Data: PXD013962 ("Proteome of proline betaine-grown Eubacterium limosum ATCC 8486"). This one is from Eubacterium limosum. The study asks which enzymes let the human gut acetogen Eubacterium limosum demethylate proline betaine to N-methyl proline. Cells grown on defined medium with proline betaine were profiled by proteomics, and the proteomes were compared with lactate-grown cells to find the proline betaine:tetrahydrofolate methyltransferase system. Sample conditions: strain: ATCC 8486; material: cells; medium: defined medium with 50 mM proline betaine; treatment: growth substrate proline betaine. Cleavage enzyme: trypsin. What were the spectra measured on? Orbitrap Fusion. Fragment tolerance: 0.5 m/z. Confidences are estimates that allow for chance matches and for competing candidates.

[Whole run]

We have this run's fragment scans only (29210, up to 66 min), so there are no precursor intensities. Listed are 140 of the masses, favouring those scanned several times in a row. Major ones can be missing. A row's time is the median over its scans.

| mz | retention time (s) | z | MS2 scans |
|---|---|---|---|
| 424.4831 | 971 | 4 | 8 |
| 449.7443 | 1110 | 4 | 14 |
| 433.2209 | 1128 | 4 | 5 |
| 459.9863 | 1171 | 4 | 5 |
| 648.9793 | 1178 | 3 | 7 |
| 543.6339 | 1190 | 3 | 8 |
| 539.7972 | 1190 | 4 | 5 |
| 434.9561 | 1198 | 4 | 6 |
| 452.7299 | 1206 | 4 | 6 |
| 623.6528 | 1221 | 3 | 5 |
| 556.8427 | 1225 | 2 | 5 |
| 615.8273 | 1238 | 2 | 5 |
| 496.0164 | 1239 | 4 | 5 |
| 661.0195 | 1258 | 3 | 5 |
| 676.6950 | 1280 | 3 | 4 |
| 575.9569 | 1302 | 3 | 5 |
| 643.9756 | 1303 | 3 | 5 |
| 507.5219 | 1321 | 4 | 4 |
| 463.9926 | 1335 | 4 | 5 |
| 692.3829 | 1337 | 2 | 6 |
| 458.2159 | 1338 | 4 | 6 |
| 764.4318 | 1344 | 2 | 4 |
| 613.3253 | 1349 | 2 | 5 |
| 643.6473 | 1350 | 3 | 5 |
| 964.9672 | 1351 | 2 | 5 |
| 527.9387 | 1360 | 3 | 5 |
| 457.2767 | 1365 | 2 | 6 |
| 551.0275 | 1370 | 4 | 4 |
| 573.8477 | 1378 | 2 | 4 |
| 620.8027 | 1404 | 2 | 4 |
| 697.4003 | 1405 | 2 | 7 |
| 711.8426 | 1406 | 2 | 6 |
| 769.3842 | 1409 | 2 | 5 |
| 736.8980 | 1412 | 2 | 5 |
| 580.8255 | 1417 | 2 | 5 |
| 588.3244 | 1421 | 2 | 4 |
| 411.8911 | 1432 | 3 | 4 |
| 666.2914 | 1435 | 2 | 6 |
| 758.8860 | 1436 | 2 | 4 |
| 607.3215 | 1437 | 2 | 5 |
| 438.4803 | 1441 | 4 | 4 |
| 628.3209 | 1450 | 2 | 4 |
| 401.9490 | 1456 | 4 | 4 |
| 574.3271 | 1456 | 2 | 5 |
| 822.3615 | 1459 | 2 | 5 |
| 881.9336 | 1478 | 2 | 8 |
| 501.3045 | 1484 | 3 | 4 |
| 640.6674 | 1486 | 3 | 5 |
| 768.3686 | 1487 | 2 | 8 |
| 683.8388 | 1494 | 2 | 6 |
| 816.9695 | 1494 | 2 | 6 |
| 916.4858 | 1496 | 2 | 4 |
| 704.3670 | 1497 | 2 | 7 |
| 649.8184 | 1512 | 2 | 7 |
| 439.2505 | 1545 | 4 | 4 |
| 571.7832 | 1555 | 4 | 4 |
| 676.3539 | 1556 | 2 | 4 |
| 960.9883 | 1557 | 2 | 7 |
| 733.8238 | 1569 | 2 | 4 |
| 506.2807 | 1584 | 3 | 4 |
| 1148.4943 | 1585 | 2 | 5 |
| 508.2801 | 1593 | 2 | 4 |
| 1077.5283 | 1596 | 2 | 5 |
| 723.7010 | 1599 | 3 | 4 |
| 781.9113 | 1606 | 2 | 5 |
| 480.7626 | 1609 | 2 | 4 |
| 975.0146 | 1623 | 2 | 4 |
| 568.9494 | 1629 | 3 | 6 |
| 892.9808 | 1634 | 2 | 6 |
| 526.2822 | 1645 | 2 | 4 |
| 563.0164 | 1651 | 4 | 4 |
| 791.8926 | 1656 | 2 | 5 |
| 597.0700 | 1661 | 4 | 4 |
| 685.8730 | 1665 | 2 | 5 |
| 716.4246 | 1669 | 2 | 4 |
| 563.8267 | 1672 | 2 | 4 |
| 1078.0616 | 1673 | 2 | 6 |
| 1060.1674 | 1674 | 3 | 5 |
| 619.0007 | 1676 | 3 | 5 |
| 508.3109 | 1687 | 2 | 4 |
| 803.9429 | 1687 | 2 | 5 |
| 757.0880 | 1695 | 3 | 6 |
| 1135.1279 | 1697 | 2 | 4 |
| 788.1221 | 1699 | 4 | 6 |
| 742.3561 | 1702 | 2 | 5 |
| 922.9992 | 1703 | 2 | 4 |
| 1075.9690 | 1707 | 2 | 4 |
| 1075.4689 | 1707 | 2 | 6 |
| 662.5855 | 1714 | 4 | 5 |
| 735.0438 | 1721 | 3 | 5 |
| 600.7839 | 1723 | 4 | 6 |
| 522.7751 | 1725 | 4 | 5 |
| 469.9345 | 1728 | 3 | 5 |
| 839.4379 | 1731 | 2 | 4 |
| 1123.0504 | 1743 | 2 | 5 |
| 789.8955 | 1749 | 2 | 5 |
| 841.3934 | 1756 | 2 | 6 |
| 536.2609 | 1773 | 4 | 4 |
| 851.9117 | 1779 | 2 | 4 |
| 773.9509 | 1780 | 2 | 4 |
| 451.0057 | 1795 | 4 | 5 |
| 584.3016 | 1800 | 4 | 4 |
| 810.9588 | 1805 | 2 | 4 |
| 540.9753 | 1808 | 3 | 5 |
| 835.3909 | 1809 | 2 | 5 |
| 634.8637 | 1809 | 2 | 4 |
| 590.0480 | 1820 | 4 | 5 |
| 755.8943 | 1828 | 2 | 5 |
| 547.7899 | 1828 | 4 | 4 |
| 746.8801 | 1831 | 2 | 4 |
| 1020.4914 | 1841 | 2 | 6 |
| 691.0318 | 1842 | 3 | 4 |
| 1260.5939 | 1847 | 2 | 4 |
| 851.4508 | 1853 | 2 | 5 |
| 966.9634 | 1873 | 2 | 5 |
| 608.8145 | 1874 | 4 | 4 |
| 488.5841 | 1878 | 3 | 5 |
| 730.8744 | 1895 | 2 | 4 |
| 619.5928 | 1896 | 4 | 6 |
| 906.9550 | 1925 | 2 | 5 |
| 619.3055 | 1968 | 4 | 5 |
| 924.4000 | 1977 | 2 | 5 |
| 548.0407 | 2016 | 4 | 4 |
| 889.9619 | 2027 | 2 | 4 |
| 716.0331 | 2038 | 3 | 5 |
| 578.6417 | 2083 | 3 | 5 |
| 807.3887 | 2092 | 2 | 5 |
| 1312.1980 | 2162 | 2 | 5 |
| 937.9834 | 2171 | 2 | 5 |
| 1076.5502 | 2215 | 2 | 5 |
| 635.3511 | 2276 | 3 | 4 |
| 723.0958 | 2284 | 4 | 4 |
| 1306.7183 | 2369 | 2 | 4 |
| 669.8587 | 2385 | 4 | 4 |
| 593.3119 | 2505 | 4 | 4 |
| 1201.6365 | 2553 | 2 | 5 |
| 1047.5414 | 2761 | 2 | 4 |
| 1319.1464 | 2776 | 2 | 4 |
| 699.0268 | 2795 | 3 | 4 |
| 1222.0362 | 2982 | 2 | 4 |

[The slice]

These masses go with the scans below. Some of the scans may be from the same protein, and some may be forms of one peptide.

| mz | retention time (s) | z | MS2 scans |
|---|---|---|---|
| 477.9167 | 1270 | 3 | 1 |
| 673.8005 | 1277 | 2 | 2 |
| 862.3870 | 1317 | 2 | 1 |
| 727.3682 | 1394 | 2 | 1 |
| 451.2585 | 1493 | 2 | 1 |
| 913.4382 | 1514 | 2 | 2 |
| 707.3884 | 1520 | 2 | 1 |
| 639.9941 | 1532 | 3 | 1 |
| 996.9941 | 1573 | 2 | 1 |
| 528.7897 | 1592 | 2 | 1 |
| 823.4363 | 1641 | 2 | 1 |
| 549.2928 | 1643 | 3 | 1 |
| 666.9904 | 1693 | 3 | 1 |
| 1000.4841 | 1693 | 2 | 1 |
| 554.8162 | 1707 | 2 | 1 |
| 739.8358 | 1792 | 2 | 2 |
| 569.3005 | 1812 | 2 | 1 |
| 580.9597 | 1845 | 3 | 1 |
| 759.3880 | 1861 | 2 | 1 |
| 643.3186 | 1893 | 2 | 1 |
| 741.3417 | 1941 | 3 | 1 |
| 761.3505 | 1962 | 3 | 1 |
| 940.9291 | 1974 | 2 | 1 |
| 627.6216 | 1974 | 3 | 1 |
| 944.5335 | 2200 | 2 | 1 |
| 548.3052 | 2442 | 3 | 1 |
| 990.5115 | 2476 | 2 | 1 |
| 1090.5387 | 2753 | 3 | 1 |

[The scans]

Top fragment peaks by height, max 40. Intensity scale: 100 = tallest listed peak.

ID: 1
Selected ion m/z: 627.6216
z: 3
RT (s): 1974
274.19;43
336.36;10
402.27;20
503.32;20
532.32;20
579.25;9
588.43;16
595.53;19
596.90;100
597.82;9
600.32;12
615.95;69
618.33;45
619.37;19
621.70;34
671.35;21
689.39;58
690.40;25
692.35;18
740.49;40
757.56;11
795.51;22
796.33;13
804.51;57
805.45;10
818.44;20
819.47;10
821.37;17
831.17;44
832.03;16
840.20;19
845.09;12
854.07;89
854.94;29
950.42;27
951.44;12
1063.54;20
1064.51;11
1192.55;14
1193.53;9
Ranking:
#1 SDFDNLEELEADTQVR [confident, 99%]
From: Preprotein translocase subunit SecA (B2M23_11610, A0AAC9QUY4)
Interpreted peaks: y2 = 274.19, y3 = 402.27, y4 = 503.32, b9++ = 532.32, b5 = 579.25, y10++ = 595.53, b10++ = 596.90, y5-H2O = 600.32, y5 = 618.33, y5 M+1 = 619.37, precursor-H2O+++ = 621.70, y6-H2O = 671.35, y6 = 689.39, y6 M+1 = 690.40, b6 = 692.35, b13++ = 740.49, y13-H2O++ = 757.56, b14-H2O++ = 795.51, b14++ = 804.51, y7 = 818.44, y7 M+1 = 819.47, b7 = 821.37, y14++ = 840.20, b15-H2O++ = 845.09, b15++ = 854.07, b8 = 950.42, b8 M+1 = 951.44, b9 = 1063.54, b9 M+1 = 1064.51, b10 = 1192.55, b10 M+1 = 1193.53

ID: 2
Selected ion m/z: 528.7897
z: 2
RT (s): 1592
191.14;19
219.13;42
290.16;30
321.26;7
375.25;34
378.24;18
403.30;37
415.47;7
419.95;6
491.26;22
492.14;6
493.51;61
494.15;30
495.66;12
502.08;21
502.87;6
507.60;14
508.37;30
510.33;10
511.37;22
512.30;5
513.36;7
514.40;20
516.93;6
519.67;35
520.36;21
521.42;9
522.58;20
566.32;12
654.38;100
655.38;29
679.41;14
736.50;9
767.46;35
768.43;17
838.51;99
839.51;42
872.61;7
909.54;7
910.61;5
Ranking:
#1 FAAIYIGSSK [confident, 99%]
From: Exopolyphosphatase (B2M23_02025, A0AAC9QRM2)
Interpreted peaks: a2 = 191.14, b2 = 219.13, b3 = 290.16, y3 = 321.26, a4 or y7-H2O++ = 375.25, y4 = 378.24, b4 = 403.30, y8++ = 419.95, y5 = 491.26, y5 M+1 = 492.14, precursor-H2O++ = 519.67, b5 = 566.32, y6 = 654.38, y6 M+1 = 655.38, b6 = 679.41, b7 = 736.50, y7 = 767.46, y7 M+1 = 768.43, y8 = 838.51, y8 M+1 = 839.51, y9 = 909.54

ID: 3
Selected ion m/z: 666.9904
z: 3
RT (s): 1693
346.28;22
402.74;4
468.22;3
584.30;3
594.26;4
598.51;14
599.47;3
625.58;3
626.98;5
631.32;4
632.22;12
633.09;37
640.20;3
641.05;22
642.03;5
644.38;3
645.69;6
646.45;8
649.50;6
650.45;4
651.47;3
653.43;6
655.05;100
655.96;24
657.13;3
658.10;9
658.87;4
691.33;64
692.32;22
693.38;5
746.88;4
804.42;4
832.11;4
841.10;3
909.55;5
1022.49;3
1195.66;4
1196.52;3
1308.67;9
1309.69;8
Ranking:
#1 KGWVTAEYEMLPSSTGSR [probable, 90%]
From: Ribonuclease PH (rph, A0ABT5UP57)
Interpreted peaks: y7++ = 346.28, y8++ = 402.74, y6 = 594.26, b10++ = 598.51, b11++ = 655.05, y7 = 691.33, y7 M+1 = 692.32, b13++ = 746.88, y8 = 804.42, b15++ = 841.10, b10 = 1195.66, b10 M+1 = 1196.52, b11 = 1308.67, b11 M+1 = 1309.69

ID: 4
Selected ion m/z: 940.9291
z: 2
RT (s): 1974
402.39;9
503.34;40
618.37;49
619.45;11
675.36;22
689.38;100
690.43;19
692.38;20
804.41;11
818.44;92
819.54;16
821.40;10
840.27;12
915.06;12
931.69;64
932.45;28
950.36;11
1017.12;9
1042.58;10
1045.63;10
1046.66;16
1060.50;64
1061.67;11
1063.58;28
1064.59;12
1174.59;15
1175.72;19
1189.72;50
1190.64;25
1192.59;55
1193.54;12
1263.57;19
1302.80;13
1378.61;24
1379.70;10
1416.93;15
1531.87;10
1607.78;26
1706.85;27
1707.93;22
Same neutral mass as scan 1, in a different charge state and at about the same time. Recurring here: scan 1's b9, b10, y3, y4, y5, y6, y7 and y14++.
Ranking:
#1 SDFDNLEELEADTQVR [confident, 99%]
From: Preprotein translocase subunit SecA (B2M23_11610, A0AAC9QUY4)
Interpreted peaks: y3 = 402.39, y4 = 503.34, y5 = 618.37, y5 M+1 = 619.45, b6-NH3 = 675.36, y6 = 689.38, y6 M+1 = 690.43, b6 = 692.38, b7-NH3 = 804.41, y7 = 818.44, y7 M+1 = 819.54, b7 = 821.40, y14++ = 840.27, y8 = 931.69, b8 = 950.36, y9-H2O = 1042.58, b9-H2O = 1045.63, y9 = 1060.50, y9 M+1 = 1061.67, b9 = 1063.58, b9 M+1 = 1064.59, b10-H2O = 1174.59, y10 = 1189.72, y10 M+1 = 1190.64, b10 = 1192.59, b10 M+1 = 1193.54, b11 = 1263.57, y11 = 1302.80, b12 = 1378.61, b12 M+1 = 1379.70, y12 = 1416.93, y13 = 1531.87, b14 = 1607.78, b15 = 1706.85, b15 M+1 = 1707.93

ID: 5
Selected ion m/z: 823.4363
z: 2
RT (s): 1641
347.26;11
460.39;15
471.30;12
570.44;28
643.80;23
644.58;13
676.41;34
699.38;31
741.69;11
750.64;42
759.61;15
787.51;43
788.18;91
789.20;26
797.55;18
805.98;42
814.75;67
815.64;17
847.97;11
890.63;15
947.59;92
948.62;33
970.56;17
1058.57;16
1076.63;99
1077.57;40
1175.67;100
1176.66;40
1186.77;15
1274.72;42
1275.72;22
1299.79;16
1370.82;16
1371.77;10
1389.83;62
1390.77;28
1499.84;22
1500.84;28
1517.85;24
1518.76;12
Ranking:
#1 KQDVVEGTISELAEK [confident, 99%]
From: Preprotein translocase subunit SecA (B2M23_11610, A0AAC9QUY4)
Interpreted peaks: y3 = 347.26, y4 = 460.39, b4 = 471.30, b5 = 570.44, y6 = 676.41, b6 = 699.38, b14++ or y14-H2O++ = 750.64, y14++ = 759.61, precursor-H2O++ = 814.75, y8 = 890.63, y9 = 947.59, y9 M+1 = 948.62, b9 = 970.56, y10-H2O = 1058.57, y10 = 1076.63, y10 M+1 = 1077.57, y11 = 1175.67, y11 M+1 = 1176.66, b11 = 1186.77, y12 = 1274.72, y12 M+1 = 1275.72, b12 = 1299.79, b13 = 1370.82, y13 = 1389.83, y13 M+1 = 1390.77, b14 = 1499.84, y14-NH3 = 1500.84, y14 = 1517.85, y14 M+1 = 1518.76

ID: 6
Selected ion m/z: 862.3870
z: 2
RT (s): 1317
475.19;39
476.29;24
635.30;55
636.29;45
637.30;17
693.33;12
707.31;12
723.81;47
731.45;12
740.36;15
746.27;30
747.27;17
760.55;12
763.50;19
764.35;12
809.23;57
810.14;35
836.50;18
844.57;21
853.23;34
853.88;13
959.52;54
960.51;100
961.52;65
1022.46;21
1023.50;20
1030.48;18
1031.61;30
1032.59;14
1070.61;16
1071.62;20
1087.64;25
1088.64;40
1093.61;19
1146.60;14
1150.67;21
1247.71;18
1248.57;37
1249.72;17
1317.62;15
Ranking:
#1 LMGGNTGAGEEEC[Carbamidomethyl]ASIK [probable, 90%]
From: Transcriptional regulator (B2M23_17290, A0AAC9W4C9)
Interpreted peaks: y6 = 707.31, a9 or y15-H2O++ = 731.45, y15++ = 740.36, y7 = 836.50, precursor-H2O++ = 853.23, y9 = 1022.46, y10 = 1093.61, b12 = 1146.60, y11 = 1150.67

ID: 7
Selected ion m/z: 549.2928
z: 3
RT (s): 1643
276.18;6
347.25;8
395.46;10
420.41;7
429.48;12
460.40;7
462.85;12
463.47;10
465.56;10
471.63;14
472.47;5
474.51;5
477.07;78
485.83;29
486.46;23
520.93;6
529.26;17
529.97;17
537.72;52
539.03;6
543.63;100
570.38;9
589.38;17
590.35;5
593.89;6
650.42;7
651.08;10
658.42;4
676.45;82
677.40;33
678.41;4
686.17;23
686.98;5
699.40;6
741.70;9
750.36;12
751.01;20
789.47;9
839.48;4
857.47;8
Same neutral mass as scan 5, at another charge and at about the same time. The peaks in common include scan 5's b5, b6, y3, y4 and y6.
Ranking:
#1 KQDVVEGTISELAEK [confident, 99%]
From: Preprotein translocase subunit SecA (B2M23_11610, A0AAC9QUY4)
Interpreted peaks: y2 = 276.18, y3 = 347.25, y7++ = 395.46, b8-H2O++ = 420.41, b8++ = 429.48, y4 = 460.40, y9++ = 474.51, b9-H2O++ = 477.07, b9++ = 485.83, b10++ = 529.26, y10++ = 539.03, precursor-H2O+++ = 543.63, b5 = 570.38, y5 = 589.38, y5 M+1 = 590.35, b11++ = 593.89, b12++ = 650.42, y6-H2O = 658.42, y6 = 676.45, y6 M+1 = 677.40, b13++ = 686.17, b6 = 699.40, b14++ or y14-H2O++ = 750.36, y7 = 789.47, b8-H2O = 839.48, b8 = 857.47

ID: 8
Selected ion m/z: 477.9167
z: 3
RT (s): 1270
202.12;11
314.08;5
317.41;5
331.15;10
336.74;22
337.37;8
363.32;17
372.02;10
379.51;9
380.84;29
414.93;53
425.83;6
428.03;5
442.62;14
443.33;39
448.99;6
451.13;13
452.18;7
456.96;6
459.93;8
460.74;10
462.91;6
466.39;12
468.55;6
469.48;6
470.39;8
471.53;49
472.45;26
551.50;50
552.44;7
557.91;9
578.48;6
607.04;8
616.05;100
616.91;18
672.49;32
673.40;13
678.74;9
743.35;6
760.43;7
Ranking:
#1 SNEC[Carbamidomethyl]LRPVSITR [confident, 99%]
From: Ribonuclease PH (rph, A0ABT5UP57)
Interpreted peaks: b2 = 202.12, b3-NH3 = 314.08, b3 = 331.15, y6++ = 336.74, b6++ = 380.84, y7++ = 414.93, y8++ = 471.53, y9++ = 551.50, y10-H2O++ = 607.04, y10++ = 616.05, y6 = 672.49, y6 M+1 = 673.40, b6-NH3 = 743.35, b6 = 760.43

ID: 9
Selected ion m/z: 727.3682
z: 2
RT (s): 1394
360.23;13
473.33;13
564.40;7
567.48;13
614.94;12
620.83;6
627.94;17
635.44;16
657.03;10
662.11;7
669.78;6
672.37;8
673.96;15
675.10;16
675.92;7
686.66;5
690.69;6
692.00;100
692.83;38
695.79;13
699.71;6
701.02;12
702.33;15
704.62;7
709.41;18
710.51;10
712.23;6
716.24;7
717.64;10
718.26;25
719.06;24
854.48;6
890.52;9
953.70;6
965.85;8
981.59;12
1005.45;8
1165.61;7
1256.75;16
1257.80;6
Ranking:
#1 LAYTDSTTQLANR [confident, 99%]
From: Diguanylate cyclase (PTZ04_10375, A0ABT5UT24)
Interpreted peaks: y3 = 360.23, y4 = 473.33, b5 = 564.40, y11++ = 635.44, y6 = 702.33, precursor-H2O++ = 718.26, y8 = 890.52, b9 = 981.59, y9 = 1005.45, b11 = 1165.61

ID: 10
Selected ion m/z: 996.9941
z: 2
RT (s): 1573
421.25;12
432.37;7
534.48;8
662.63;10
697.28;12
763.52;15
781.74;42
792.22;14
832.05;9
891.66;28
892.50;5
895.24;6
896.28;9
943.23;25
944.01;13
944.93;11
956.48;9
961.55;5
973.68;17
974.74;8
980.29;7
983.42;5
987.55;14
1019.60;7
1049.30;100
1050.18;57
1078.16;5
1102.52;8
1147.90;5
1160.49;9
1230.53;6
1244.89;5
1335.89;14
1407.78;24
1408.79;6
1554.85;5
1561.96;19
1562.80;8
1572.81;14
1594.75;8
Ranking:
#1 AMQTPESTQQQTGAIFVR [confident, 99%]
From: ABC transporter (B2M23_09075, A0AAC9QU05)
Interpreted peaks: y3 = 421.25, b4 = 432.37, y4 = 534.48, y6 = 662.63, y7 = 763.52, y14++ = 781.74, y15++ = 832.05, y8 = 891.66, y8 M+1 = 892.50, y16++ = 896.28, b9-H2O = 956.48, y17++ = 961.55, y9 = 1019.60, b10 = 1102.52, y10 = 1147.90, b11 = 1230.53, y12 = 1335.89, b15-H2O = 1554.85, y14 = 1561.96, y14 M+1 = 1562.80, b15 = 1572.81

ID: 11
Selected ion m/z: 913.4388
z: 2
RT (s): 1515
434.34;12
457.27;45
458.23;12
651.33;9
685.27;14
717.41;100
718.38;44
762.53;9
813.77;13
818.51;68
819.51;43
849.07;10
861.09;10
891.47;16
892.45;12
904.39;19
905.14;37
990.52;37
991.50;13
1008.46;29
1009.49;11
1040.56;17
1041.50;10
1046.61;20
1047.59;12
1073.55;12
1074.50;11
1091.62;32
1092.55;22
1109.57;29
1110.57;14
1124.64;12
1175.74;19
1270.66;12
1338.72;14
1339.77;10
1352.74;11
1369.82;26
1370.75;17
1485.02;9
Ranking:
#1 TVSEAYEEVTPSVATDK [probable, 90%]
From: ABC transporter (B2M23_09075, A0AAC9QU05)
Interpreted peaks: y4 = 434.34, b6 = 651.33, y7 = 717.41, y7 M+1 = 718.38, b7-H2O = 762.53, y15++ = 813.77, y8 = 818.51, y8 M+1 = 819.51, b8-H2O = 891.47, precursor-H2O++ = 904.39, b9-H2O = 990.52, b9-H2O M+1 = 991.50, b9 = 1008.46, b9 M+1 = 1009.49, y10 = 1046.61, y10 M+1 = 1047.59, b10-H2O = 1091.62, b10-H2O M+1 = 1092.55, b10 = 1109.57, b10 M+1 = 1110.57, y11 = 1175.74, y12 = 1338.72, y12 M+1 = 1339.77

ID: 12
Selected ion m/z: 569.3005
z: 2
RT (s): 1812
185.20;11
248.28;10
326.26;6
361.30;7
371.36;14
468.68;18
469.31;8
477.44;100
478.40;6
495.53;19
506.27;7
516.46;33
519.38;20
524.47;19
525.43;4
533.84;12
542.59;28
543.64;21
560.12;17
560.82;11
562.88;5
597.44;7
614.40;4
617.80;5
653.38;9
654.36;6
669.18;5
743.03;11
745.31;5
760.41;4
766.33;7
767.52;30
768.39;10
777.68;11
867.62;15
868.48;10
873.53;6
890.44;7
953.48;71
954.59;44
Ranking:
#1 ALWNEYLTK [confident, 99%]
From: Preprotein translocase subunit SecA (B2M23_11610, A0AAC9QUY4)
Interpreted peaks: b2 = 185.20, y2 = 248.28, y3 = 361.30, b3 = 371.36, y7++ = 477.44, y4-H2O = 506.27, y4 = 524.47, y4 M+1 = 525.43, y8++ = 533.84, b5-NH3 = 597.44, b5 = 614.40, y5 = 653.38, b6-NH3 = 760.41, y6 = 767.52, y6 M+1 = 768.39, b6 = 777.68, b7-NH3 = 873.53, b7 = 890.44, y7 = 953.48, y7 M+1 = 954.59

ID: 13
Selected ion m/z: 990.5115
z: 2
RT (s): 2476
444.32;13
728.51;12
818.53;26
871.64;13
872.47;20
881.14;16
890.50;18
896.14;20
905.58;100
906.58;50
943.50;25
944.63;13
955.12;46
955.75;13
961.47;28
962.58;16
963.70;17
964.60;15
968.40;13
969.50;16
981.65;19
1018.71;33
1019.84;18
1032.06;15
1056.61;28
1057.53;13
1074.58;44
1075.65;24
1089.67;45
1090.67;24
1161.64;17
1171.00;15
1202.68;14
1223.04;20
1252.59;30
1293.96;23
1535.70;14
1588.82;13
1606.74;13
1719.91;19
Ranking:
#1 SMTAEEQLAISC[Carbamidomethyl]LTAILK via the M+1 peak [confident, 99%]
From: Exopolyphosphatase (B2M23_02025, A0AAC9QRM2)
Interpreted peaks: y4 = 444.32, y7 = 818.53, b8-H2O = 872.47, y16++ = 881.14, b8 = 890.50, y8 = 905.58, y8 M+1 = 906.58, b9-H2O = 943.50, b9-H2O M+1 = 944.63, b9 = 961.47, b9 M+1 = 962.58, y9 = 1018.71, y9 M+1 = 1019.84, b10-H2O = 1056.61, b10 = 1074.58, b10 M+1 = 1075.65, y10 = 1089.67, y10 M+1 = 1090.67, b11 = 1161.64, y11 = 1202.68, b14 = 1535.70, b15-H2O or y14 = 1588.82, b15 = 1606.74, b16 = 1719.91

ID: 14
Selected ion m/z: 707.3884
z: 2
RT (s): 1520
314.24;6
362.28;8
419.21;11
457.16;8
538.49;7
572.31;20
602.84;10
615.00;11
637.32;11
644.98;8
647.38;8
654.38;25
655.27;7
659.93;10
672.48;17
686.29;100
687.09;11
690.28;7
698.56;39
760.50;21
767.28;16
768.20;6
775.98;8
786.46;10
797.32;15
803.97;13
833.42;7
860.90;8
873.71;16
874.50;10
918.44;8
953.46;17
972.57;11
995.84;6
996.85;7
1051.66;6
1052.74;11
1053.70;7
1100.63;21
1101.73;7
Ranking:
#1 NAQGAVLIEVGNTK [confident, 99%]
From: Ribonuclease PH (rph, A0ABT5UP57)
Interpreted peaks: b3 = 314.24, y3 = 362.28, y4 = 419.21, y12++ = 615.00, b7-NH3 = 637.32, y6 = 647.38, b7 = 654.38, b7 M+1 = 655.27, precursor-H2O++ = 698.56, y7 = 760.50, b8 = 767.28, b8 M+1 = 768.20, y8 = 873.71, y9 = 972.57, b11 = 1052.74, b11 M+1 = 1053.70, y11 = 1100.63, y11 M+1 = 1101.73

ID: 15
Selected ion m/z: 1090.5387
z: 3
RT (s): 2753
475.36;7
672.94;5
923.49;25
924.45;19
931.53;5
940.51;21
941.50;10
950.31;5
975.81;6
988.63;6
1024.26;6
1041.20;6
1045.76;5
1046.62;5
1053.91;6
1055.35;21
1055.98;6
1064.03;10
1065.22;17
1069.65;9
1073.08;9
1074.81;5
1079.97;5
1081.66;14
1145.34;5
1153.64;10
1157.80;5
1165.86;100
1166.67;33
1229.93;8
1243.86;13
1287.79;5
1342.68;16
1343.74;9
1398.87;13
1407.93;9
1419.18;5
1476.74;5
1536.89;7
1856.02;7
Ranking:
#1 LYYNMVGVPAEWLYDLPQWDDILTAQR [probable, 90%]
From: Preprotein translocase subunit SecA (B2M23_11610, A0AAC9QUY4)
Interpreted peaks: y4 = 475.36, b8-NH3 = 923.49, b8-NH3 M+1 = 924.45, y8 = 931.53, b8 = 940.51, b8 M+1 = 941.50, y17++ = 1081.66, y19++ = 1165.86, y21++ = 1243.86, y11 = 1342.68, y11 M+1 = 1343.74, b13 = 1536.89

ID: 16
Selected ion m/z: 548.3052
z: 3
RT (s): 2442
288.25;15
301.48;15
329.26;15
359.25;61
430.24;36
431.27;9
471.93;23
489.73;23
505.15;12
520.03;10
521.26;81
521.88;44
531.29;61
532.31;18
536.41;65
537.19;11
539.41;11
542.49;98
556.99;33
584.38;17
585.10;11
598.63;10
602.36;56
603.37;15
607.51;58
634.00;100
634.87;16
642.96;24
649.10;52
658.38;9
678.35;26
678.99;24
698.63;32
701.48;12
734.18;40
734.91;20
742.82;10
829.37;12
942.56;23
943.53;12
Ranking:
#1 ASAVEEIEIVATAALR [confident, 99%]
From: Exopolyphosphatase (B2M23_02025, A0AAC9QRM2)
Interpreted peaks: y2 = 288.25, b4 = 329.26, y3 = 359.25, y4 = 430.24, y4 M+1 = 431.27, b9++ = 471.93, b10++ = 521.26, y5 = 531.29, y5 M+1 = 532.31, precursor-H2O+++ = 542.49, b11++ = 556.99, y6-H2O or y11-H2O++ = 584.38, y6 = 602.36, y6 M+1 = 603.37, b12++ = 607.51, b13-H2O++ = 634.00, b13++ = 642.96, b14++ = 678.35, y7 = 701.48, b15++ = 734.91, y14++ = 742.82, b8 = 829.37, b9 = 942.56

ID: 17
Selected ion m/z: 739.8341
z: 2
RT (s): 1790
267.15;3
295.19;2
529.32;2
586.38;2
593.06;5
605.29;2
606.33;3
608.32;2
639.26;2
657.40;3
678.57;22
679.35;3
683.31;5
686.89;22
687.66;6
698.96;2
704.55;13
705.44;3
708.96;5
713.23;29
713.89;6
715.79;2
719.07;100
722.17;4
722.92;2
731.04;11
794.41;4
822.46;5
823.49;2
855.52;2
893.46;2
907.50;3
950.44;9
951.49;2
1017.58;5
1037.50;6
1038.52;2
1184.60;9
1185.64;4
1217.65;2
Ranking:
#1 FFFSGASEC[Carbamidomethyl]ALDK [confident, 99%]
From: Transcriptional regulator MraZ (mraZ, A0AAC9QYJ2)
Interpreted peaks: a2 = 267.15, b2 = 295.19, b4 = 529.32, b5 = 586.38, y11++ = 593.06, y5 = 606.33, b6 = 657.40, precursor-H2O++ = 731.04, y7 = 822.46, y7 M+1 = 823.49, b8-H2O = 855.52, y8 = 893.46, y9 = 950.44, y9 M+1 = 951.49, y10 = 1037.50, y10 M+1 = 1038.52, y11 = 1184.60, y11 M+1 = 1185.64, b11 = 1217.65

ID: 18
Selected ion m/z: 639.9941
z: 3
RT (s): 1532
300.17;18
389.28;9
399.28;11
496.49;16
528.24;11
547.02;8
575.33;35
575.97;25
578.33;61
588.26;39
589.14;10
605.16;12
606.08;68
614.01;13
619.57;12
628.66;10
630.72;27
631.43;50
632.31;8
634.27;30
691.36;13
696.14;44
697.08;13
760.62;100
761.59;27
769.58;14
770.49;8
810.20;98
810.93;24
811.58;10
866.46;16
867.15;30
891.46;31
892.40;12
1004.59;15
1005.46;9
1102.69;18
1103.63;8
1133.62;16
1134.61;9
Ranking:
#1 GEIVEIQGTGEERPFTR [probable, 90%]
From: Ribonuclease PH (rph, A0ABT5UP57)
Interpreted peaks: b3 = 300.17, b4 = 399.28, y8++ = 496.49, b5 = 528.24, y9++ = 547.02, y10++ = 575.33, y15+++ = 578.33, precursor-H2O+++ = 634.27, y12++ = 696.14, y13++ = 760.62, b7 = 769.58, b7 M+1 = 770.49, y14++ = 810.20, y15++ = 866.46

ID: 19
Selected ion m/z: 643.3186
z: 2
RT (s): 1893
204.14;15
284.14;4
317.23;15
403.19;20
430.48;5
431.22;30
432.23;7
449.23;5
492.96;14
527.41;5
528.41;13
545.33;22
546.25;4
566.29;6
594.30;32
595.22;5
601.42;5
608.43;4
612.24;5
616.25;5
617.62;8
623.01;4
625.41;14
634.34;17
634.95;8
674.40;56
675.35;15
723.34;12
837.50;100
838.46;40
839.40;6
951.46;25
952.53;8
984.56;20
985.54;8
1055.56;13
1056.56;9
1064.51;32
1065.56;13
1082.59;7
Ranking:
#1 ETAFYEDILGK [confident, 99%]
From: Preprotein translocase subunit SecA (B2M23_11610, A0AAC9QUY4)
Interpreted peaks: y2 = 204.14, b3-H2O = 284.14, y3 = 317.23, y4 = 430.48, b4-H2O = 431.22, b4 = 449.23, y8++ = 492.96, y5-H2O = 527.41, y9++ or y5-NH3 = 528.41, y5 = 545.33, y5 M+1 = 546.25, b5-H2O = 594.30, b5-H2O M+1 = 595.22, b5 = 612.24, precursor-H2O++ = 634.34, y6 = 674.40, y6 M+1 = 675.35, b6-H2O = 723.34, y7 = 837.50, y7 M+1 = 838.46, b8-H2O = 951.46, b8-H2O M+1 = 952.53, y8 = 984.56, y8 M+1 = 985.54, y9 = 1055.56, y9 M+1 = 1056.56, b9-H2O = 1064.51, b9-H2O M+1 = 1065.56, b9 = 1082.59

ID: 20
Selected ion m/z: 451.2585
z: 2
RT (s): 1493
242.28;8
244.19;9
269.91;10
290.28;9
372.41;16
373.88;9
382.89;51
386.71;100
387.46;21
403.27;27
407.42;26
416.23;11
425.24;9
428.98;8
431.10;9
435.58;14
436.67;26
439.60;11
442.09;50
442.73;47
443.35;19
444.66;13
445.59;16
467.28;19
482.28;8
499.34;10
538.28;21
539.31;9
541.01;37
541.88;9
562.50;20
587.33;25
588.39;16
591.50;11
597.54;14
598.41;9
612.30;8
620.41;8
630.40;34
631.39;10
Ranking:
#1 GTINILDR [possible, 45%]
#2 other [possible, 55%]
From: Exopolyphosphatase (B2M23_02025, A0AAC9QRM2), if the peptide is right
Interpreted peaks: a3 = 244.19, y2 = 290.28, y6++ = 372.41, y3 = 403.27, precursor-H2O++ = 442.09, b5-NH3 = 482.28, b5 = 499.34, b6 or y5-H2O = 612.30, y5 = 630.40, y5 M+1 = 631.39

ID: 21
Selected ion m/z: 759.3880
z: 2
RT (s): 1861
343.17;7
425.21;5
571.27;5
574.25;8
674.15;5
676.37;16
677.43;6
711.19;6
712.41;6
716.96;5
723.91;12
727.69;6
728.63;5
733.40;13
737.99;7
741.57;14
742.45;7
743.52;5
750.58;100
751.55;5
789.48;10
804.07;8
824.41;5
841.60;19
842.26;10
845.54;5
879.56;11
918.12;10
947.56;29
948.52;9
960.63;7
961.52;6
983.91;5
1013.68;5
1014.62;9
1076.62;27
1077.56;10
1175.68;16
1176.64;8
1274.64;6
Against scan 7, this peptide measures about 128.10 Da lighter. Shared peaks include that scan's y6 and y7. Shifted by that mass: scan 7's b6 to 571.27 (b5 here).
Ranking:
#1 QDVVEGTISELAEK [probable, 90%]
From: Preprotein translocase subunit SecA (B2M23_11610, A0AAC9QUY4)
Interpreted peaks: b3 = 343.17, b4-NH3 = 425.21, b5 = 571.27, y6 = 676.37, y6 M+1 = 677.43, b7-NH3 = 712.41, precursor-H2O++ = 750.58, y7 = 789.48, b8-H2O = 824.41, y9 = 947.56, y9 M+1 = 948.52, y10 = 1076.62, y10 M+1 = 1077.56, y11 = 1175.68, y11 M+1 = 1176.64, y12 = 1274.64

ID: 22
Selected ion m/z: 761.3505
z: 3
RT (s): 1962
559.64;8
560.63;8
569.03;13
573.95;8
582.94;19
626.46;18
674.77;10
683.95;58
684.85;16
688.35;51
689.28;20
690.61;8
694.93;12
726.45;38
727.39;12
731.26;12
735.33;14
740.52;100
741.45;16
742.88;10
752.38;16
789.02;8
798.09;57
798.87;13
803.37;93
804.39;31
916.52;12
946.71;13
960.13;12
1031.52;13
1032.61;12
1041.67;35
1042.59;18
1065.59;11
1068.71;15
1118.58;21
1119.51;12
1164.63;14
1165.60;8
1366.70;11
Ranking:
#1 SLYEEWKEVSDIDPAEDEK [confident, 99%]
From: Preprotein translocase subunit SecA (B2M23_11610, A0AAC9QUY4)
Interpreted peaks: y10++ = 559.64, b9-H2O++ = 573.95, b9++ = 582.94, b10++ = 626.46, b11++ = 683.95, y6 = 688.35, y6 M+1 = 689.28, y17+++ = 694.93, b12++ = 740.52, b13-H2O++ = 789.02, b13++ = 798.09, y7 = 803.37, y7 M+1 = 804.39, y8 = 916.52, b16++ = 946.71, y16++ = 960.13, y9 = 1031.52, y17++ = 1041.67, b8 = 1065.59, b18++ = 1068.71, y10 = 1118.58, y10 M+1 = 1119.51, b9 = 1164.63, b9 M+1 = 1165.60, b11 = 1366.70

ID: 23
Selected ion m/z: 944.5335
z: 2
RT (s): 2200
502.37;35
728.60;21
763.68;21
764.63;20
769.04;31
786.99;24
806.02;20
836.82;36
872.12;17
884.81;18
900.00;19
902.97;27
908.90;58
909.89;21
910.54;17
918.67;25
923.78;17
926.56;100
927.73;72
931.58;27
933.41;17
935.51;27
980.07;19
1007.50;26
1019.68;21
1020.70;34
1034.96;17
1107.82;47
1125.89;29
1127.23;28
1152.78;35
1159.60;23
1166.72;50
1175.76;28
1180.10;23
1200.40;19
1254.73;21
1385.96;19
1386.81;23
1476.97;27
Ranking:
#1 LLALGEDGVYQLINIQK via the M+1 peak [possible, 50%]
#2 other [possible, 50%]
From: Ribonuclease PH (rph, A0ABT5UP57), if the peptide is right
Interpreted peaks: y4 = 502.37, y6 = 728.60, y8 = 1019.68, b11 = 1159.60, y10 = 1175.76, b12-H2O = 1254.73, b13 = 1385.96, y13 = 1476.97

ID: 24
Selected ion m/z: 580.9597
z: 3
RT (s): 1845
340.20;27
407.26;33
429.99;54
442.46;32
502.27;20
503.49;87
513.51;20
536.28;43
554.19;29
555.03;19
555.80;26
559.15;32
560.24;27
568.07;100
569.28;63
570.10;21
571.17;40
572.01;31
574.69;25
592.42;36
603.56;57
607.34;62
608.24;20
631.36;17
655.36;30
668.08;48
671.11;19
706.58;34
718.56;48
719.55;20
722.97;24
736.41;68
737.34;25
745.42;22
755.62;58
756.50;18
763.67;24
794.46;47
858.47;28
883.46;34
Ranking:
#1 KYPELNLFEAETMR [confident, 99%]
From: Exopolyphosphatase (B2M23_02025, A0AAC9QRM2)
Interpreted peaks: y3 = 407.26, b7++ = 429.99, y7++ = 442.46, b8++ = 503.49, y4 = 536.28, y9++ = 555.80, b9++ = 568.07, b10++ = 603.56, y5 = 607.34, y5 M+1 = 608.24, b5 = 631.36, b11++ = 668.08, b12++ = 718.56, y6 = 736.41, y6 M+1 = 737.34, b6 = 745.42, b7 = 858.47, y7 = 883.46

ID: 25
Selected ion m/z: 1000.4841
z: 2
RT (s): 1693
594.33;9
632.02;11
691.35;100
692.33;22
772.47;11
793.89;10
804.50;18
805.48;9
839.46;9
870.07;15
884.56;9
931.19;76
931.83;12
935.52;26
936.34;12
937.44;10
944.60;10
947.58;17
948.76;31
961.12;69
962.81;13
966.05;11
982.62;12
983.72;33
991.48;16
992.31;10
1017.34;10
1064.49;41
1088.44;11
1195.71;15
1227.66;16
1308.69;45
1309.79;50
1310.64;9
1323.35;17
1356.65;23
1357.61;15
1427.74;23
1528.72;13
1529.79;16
Ranking:
#1 KGWVTAEYEMLPSSTGSR via the M+1 peak [confident, 99%]
From: Ribonuclease PH (rph, A0ABT5UP57)
Interpreted peaks: y6 = 594.33, y7 = 691.35, y7 M+1 = 692.33, b7 = 772.47, y8 = 804.50, y8 M+1 = 805.48, b8 or y9 = 935.52, y10 = 1064.49, b10 = 1195.71, y11 = 1227.66, b11 = 1308.69, y12 = 1356.65, y12 M+1 = 1357.61, y13 = 1427.74, y14 = 1528.72

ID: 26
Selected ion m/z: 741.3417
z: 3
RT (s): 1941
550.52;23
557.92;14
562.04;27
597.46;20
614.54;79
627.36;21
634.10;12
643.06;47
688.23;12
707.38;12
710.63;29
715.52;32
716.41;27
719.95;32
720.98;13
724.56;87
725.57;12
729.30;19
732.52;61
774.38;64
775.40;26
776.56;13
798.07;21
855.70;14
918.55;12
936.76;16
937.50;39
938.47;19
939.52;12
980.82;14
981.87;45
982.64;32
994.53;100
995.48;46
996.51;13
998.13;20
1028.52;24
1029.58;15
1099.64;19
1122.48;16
Ranking:
#1 IIGDHTDLYAQGYFDYDSK via the M+1 peak [probable, 90%]
From: Pyruvate:ferredoxin oxidoreductase (nifJ, A0AAC9W427)
Interpreted peaks: b10++ = 550.52, y9++ = 562.04, y10++ = 597.46, b11++ = 614.54, y5 = 627.36, b12-H2O++ = 634.10, b12++ = 643.06, b13-H2O++ = 715.52, b13++ = 724.56, y6 = 774.38, y6 M+1 = 775.40, b14++ = 798.07, b15++ = 855.70, y7 = 937.50, y7 M+1 = 938.47, y8 = 994.53, y8 M+1 = 995.48, y17++ = 998.13, b9 = 1028.52, b9 M+1 = 1029.58, b10 = 1099.64, y9 = 1122.48

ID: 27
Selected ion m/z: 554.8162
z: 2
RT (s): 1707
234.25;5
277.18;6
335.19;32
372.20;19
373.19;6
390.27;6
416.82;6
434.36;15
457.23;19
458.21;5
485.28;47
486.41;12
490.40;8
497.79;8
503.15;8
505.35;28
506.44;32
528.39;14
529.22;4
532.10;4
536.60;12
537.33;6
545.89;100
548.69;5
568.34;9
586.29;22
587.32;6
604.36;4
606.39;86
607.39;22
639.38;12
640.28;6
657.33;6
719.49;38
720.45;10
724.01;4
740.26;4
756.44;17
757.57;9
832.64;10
Ranking:
#1 EFIITAVTSK [confident, 99%]
From: Exopolyphosphatase (B2M23_02025, A0AAC9QRM2)
Interpreted peaks: y2 = 234.25, b2 = 277.18, y3 = 335.19, b3-H2O = 372.20, b3 = 390.27, y8++ = 416.82, y4 = 434.36, b4-H2O = 485.28, b4-H2O M+1 = 486.41, y9++ = 490.40, y5 = 505.35, precursor-H2O++ = 545.89, b5-H2O = 586.29, b5-H2O M+1 = 587.32, b5 = 604.36, y6 = 606.39, y6 M+1 = 607.39, b6-H2O = 657.33, y7 = 719.49, y7 M+1 = 720.45, b7-H2O = 756.44, b7-H2O M+1 = 757.57, y8 = 832.64

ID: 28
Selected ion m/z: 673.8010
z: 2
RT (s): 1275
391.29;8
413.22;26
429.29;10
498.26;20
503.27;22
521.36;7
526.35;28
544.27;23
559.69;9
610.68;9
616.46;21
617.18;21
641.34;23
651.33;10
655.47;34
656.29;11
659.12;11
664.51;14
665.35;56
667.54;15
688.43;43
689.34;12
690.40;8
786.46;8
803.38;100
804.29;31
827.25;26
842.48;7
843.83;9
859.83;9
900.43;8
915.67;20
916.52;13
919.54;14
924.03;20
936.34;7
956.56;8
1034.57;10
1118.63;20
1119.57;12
Relative to scan 22, this peptide measures about 935.44 Da lighter. The peaks in common include that scan's y6, y7, y10 and y10++.
Ranking:
#1 EVSDIDPAEDEK [confident, 99%]
From: Preprotein translocase subunit SecA (B2M23_11610, A0AAC9QUY4)
Interpreted peaks: y3 = 391.29, b4-H2O = 413.22, y4-NH3 = 503.27, b5-H2O = 526.35, b5 = 544.27, y10++ = 559.69, b6-H2O = 641.34, b6 = 659.12, y6 = 688.43, y6 M+1 = 689.34, y7-NH3 = 786.46, y7 = 803.38, y7 M+1 = 804.29, b8 = 827.25, b9 = 956.56, y10 = 1118.63, y10 M+1 = 1119.57

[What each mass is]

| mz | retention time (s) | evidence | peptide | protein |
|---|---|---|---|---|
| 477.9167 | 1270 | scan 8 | SNEC[Carbamidomethyl]LRPVSITR | rph |
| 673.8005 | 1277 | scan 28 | EVSDIDPAEDEK | Preprotein translocase subunit SecA (A0AAC9QUY4) |
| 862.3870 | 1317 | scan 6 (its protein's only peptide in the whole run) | LMGGNTGAGEEEC[Carbamidomethyl]ASIK | Transcriptional regulator (A0AAC9W4C9) (rests on one peptide) |
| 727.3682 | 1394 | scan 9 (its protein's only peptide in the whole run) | LAYTDSTTQLANR | Diguanylate cyclase (A0ABT5UT24) (rests on one peptide) |
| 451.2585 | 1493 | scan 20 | GTINILDR (only a guess) | Exopolyphosphatase (A0AAC9QRM2), if the peptide is right |
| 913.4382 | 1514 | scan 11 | TVSEAYEEVTPSVATDK | ABC transporter (A0AAC9QU05) |
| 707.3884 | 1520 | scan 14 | NAQGAVLIEVGNTK | rph |
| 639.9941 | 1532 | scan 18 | GEIVEIQGTGEERPFTR | rph |
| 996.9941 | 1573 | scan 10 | AMQTPESTQQQTGAIFVR | ABC transporter (A0AAC9QU05) |
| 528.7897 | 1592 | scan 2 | FAAIYIGSSK | Exopolyphosphatase (A0AAC9QRM2) |
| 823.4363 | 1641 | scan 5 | KQDVVEGTISELAEK | Preprotein translocase subunit SecA (A0AAC9QUY4) |
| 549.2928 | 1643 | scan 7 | KQDVVEGTISELAEK | Preprotein translocase subunit SecA (A0AAC9QUY4) |
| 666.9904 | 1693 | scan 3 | KGWVTAEYEMLPSSTGSR | rph |
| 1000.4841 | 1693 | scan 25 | KGWVTAEYEMLPSSTGSR via the M+1 peak | rph |
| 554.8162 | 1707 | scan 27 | EFIITAVTSK | Exopolyphosphatase (A0AAC9QRM2) |
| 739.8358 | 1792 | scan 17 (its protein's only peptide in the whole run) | FFFSGASEC[Carbamidomethyl]ALDK | mraZ (rests on one peptide) |
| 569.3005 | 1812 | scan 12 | ALWNEYLTK | Preprotein translocase subunit SecA (A0AAC9QUY4) |
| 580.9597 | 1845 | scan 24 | KYPELNLFEAETMR | Exopolyphosphatase (A0AAC9QRM2) |
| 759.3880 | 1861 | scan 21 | QDVVEGTISELAEK | Preprotein translocase subunit SecA (A0AAC9QUY4) |
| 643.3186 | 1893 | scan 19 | ETAFYEDILGK | Preprotein translocase subunit SecA (A0AAC9QUY4) |
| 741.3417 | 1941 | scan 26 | IIGDHTDLYAQGYFDYDSK via the M+1 peak | nifJ |
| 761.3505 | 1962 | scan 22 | SLYEEWKEVSDIDPAEDEK | Preprotein translocase subunit SecA (A0AAC9QUY4) |
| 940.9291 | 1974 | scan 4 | SDFDNLEELEADTQVR | Preprotein translocase subunit SecA (A0AAC9QUY4) |
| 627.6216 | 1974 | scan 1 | SDFDNLEELEADTQVR | Preprotein translocase subunit SecA (A0AAC9QUY4) |
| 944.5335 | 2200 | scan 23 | LLALGEDGVYQLINIQK via the M+1 peak (uncertain) | rph, if the peptide is right |
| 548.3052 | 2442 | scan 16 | ASAVEEIEIVATAALR | Exopolyphosphatase (A0AAC9QRM2) |
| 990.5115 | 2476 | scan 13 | SMTAEEQLAISC[Carbamidomethyl]LTAILK via the M+1 peak | Exopolyphosphatase (A0AAC9QRM2) |
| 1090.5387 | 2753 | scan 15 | LYYNMVGVPAEWLYDLPQWDDILTAQR | Preprotein translocase subunit SecA (A0AAC9QUY4) |

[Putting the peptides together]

- Scans 1, 4, 5, 7, 12, 15, 19, 21, 22 and 28: 8 peptides of Preprotein translocase subunit SecA (B2M23_11610, A0AAC9QUY4). These scans cover residues 2-20, 24-58, 79-94 and 102-128 of its 170 residues.
- Scans 2, 13, 16, 24 and 27: 5 peptides of Exopolyphosphatase (B2M23_02025, A0AAC9QRM2). These scans cover residues 45-54, 110-125, 301-314, 472-489 and 513-522 of its 555 residues. Scan 20 may belong here too.
- Scans 3, 8, 14, 18 and 25: 4 peptides of Ribonuclease PH (rph, A0ABT5UP57). These scans cover residues 8-19, 24-37, 57-74 and 196-212 of its 240 residues. Scan 23 may belong here too.
- Scans 10 and 11: 2 peptides of ABC transporter (B2M23_09075, A0AAC9QU05). These scans cover residues 76-92 and 184-201 of its 745 residues.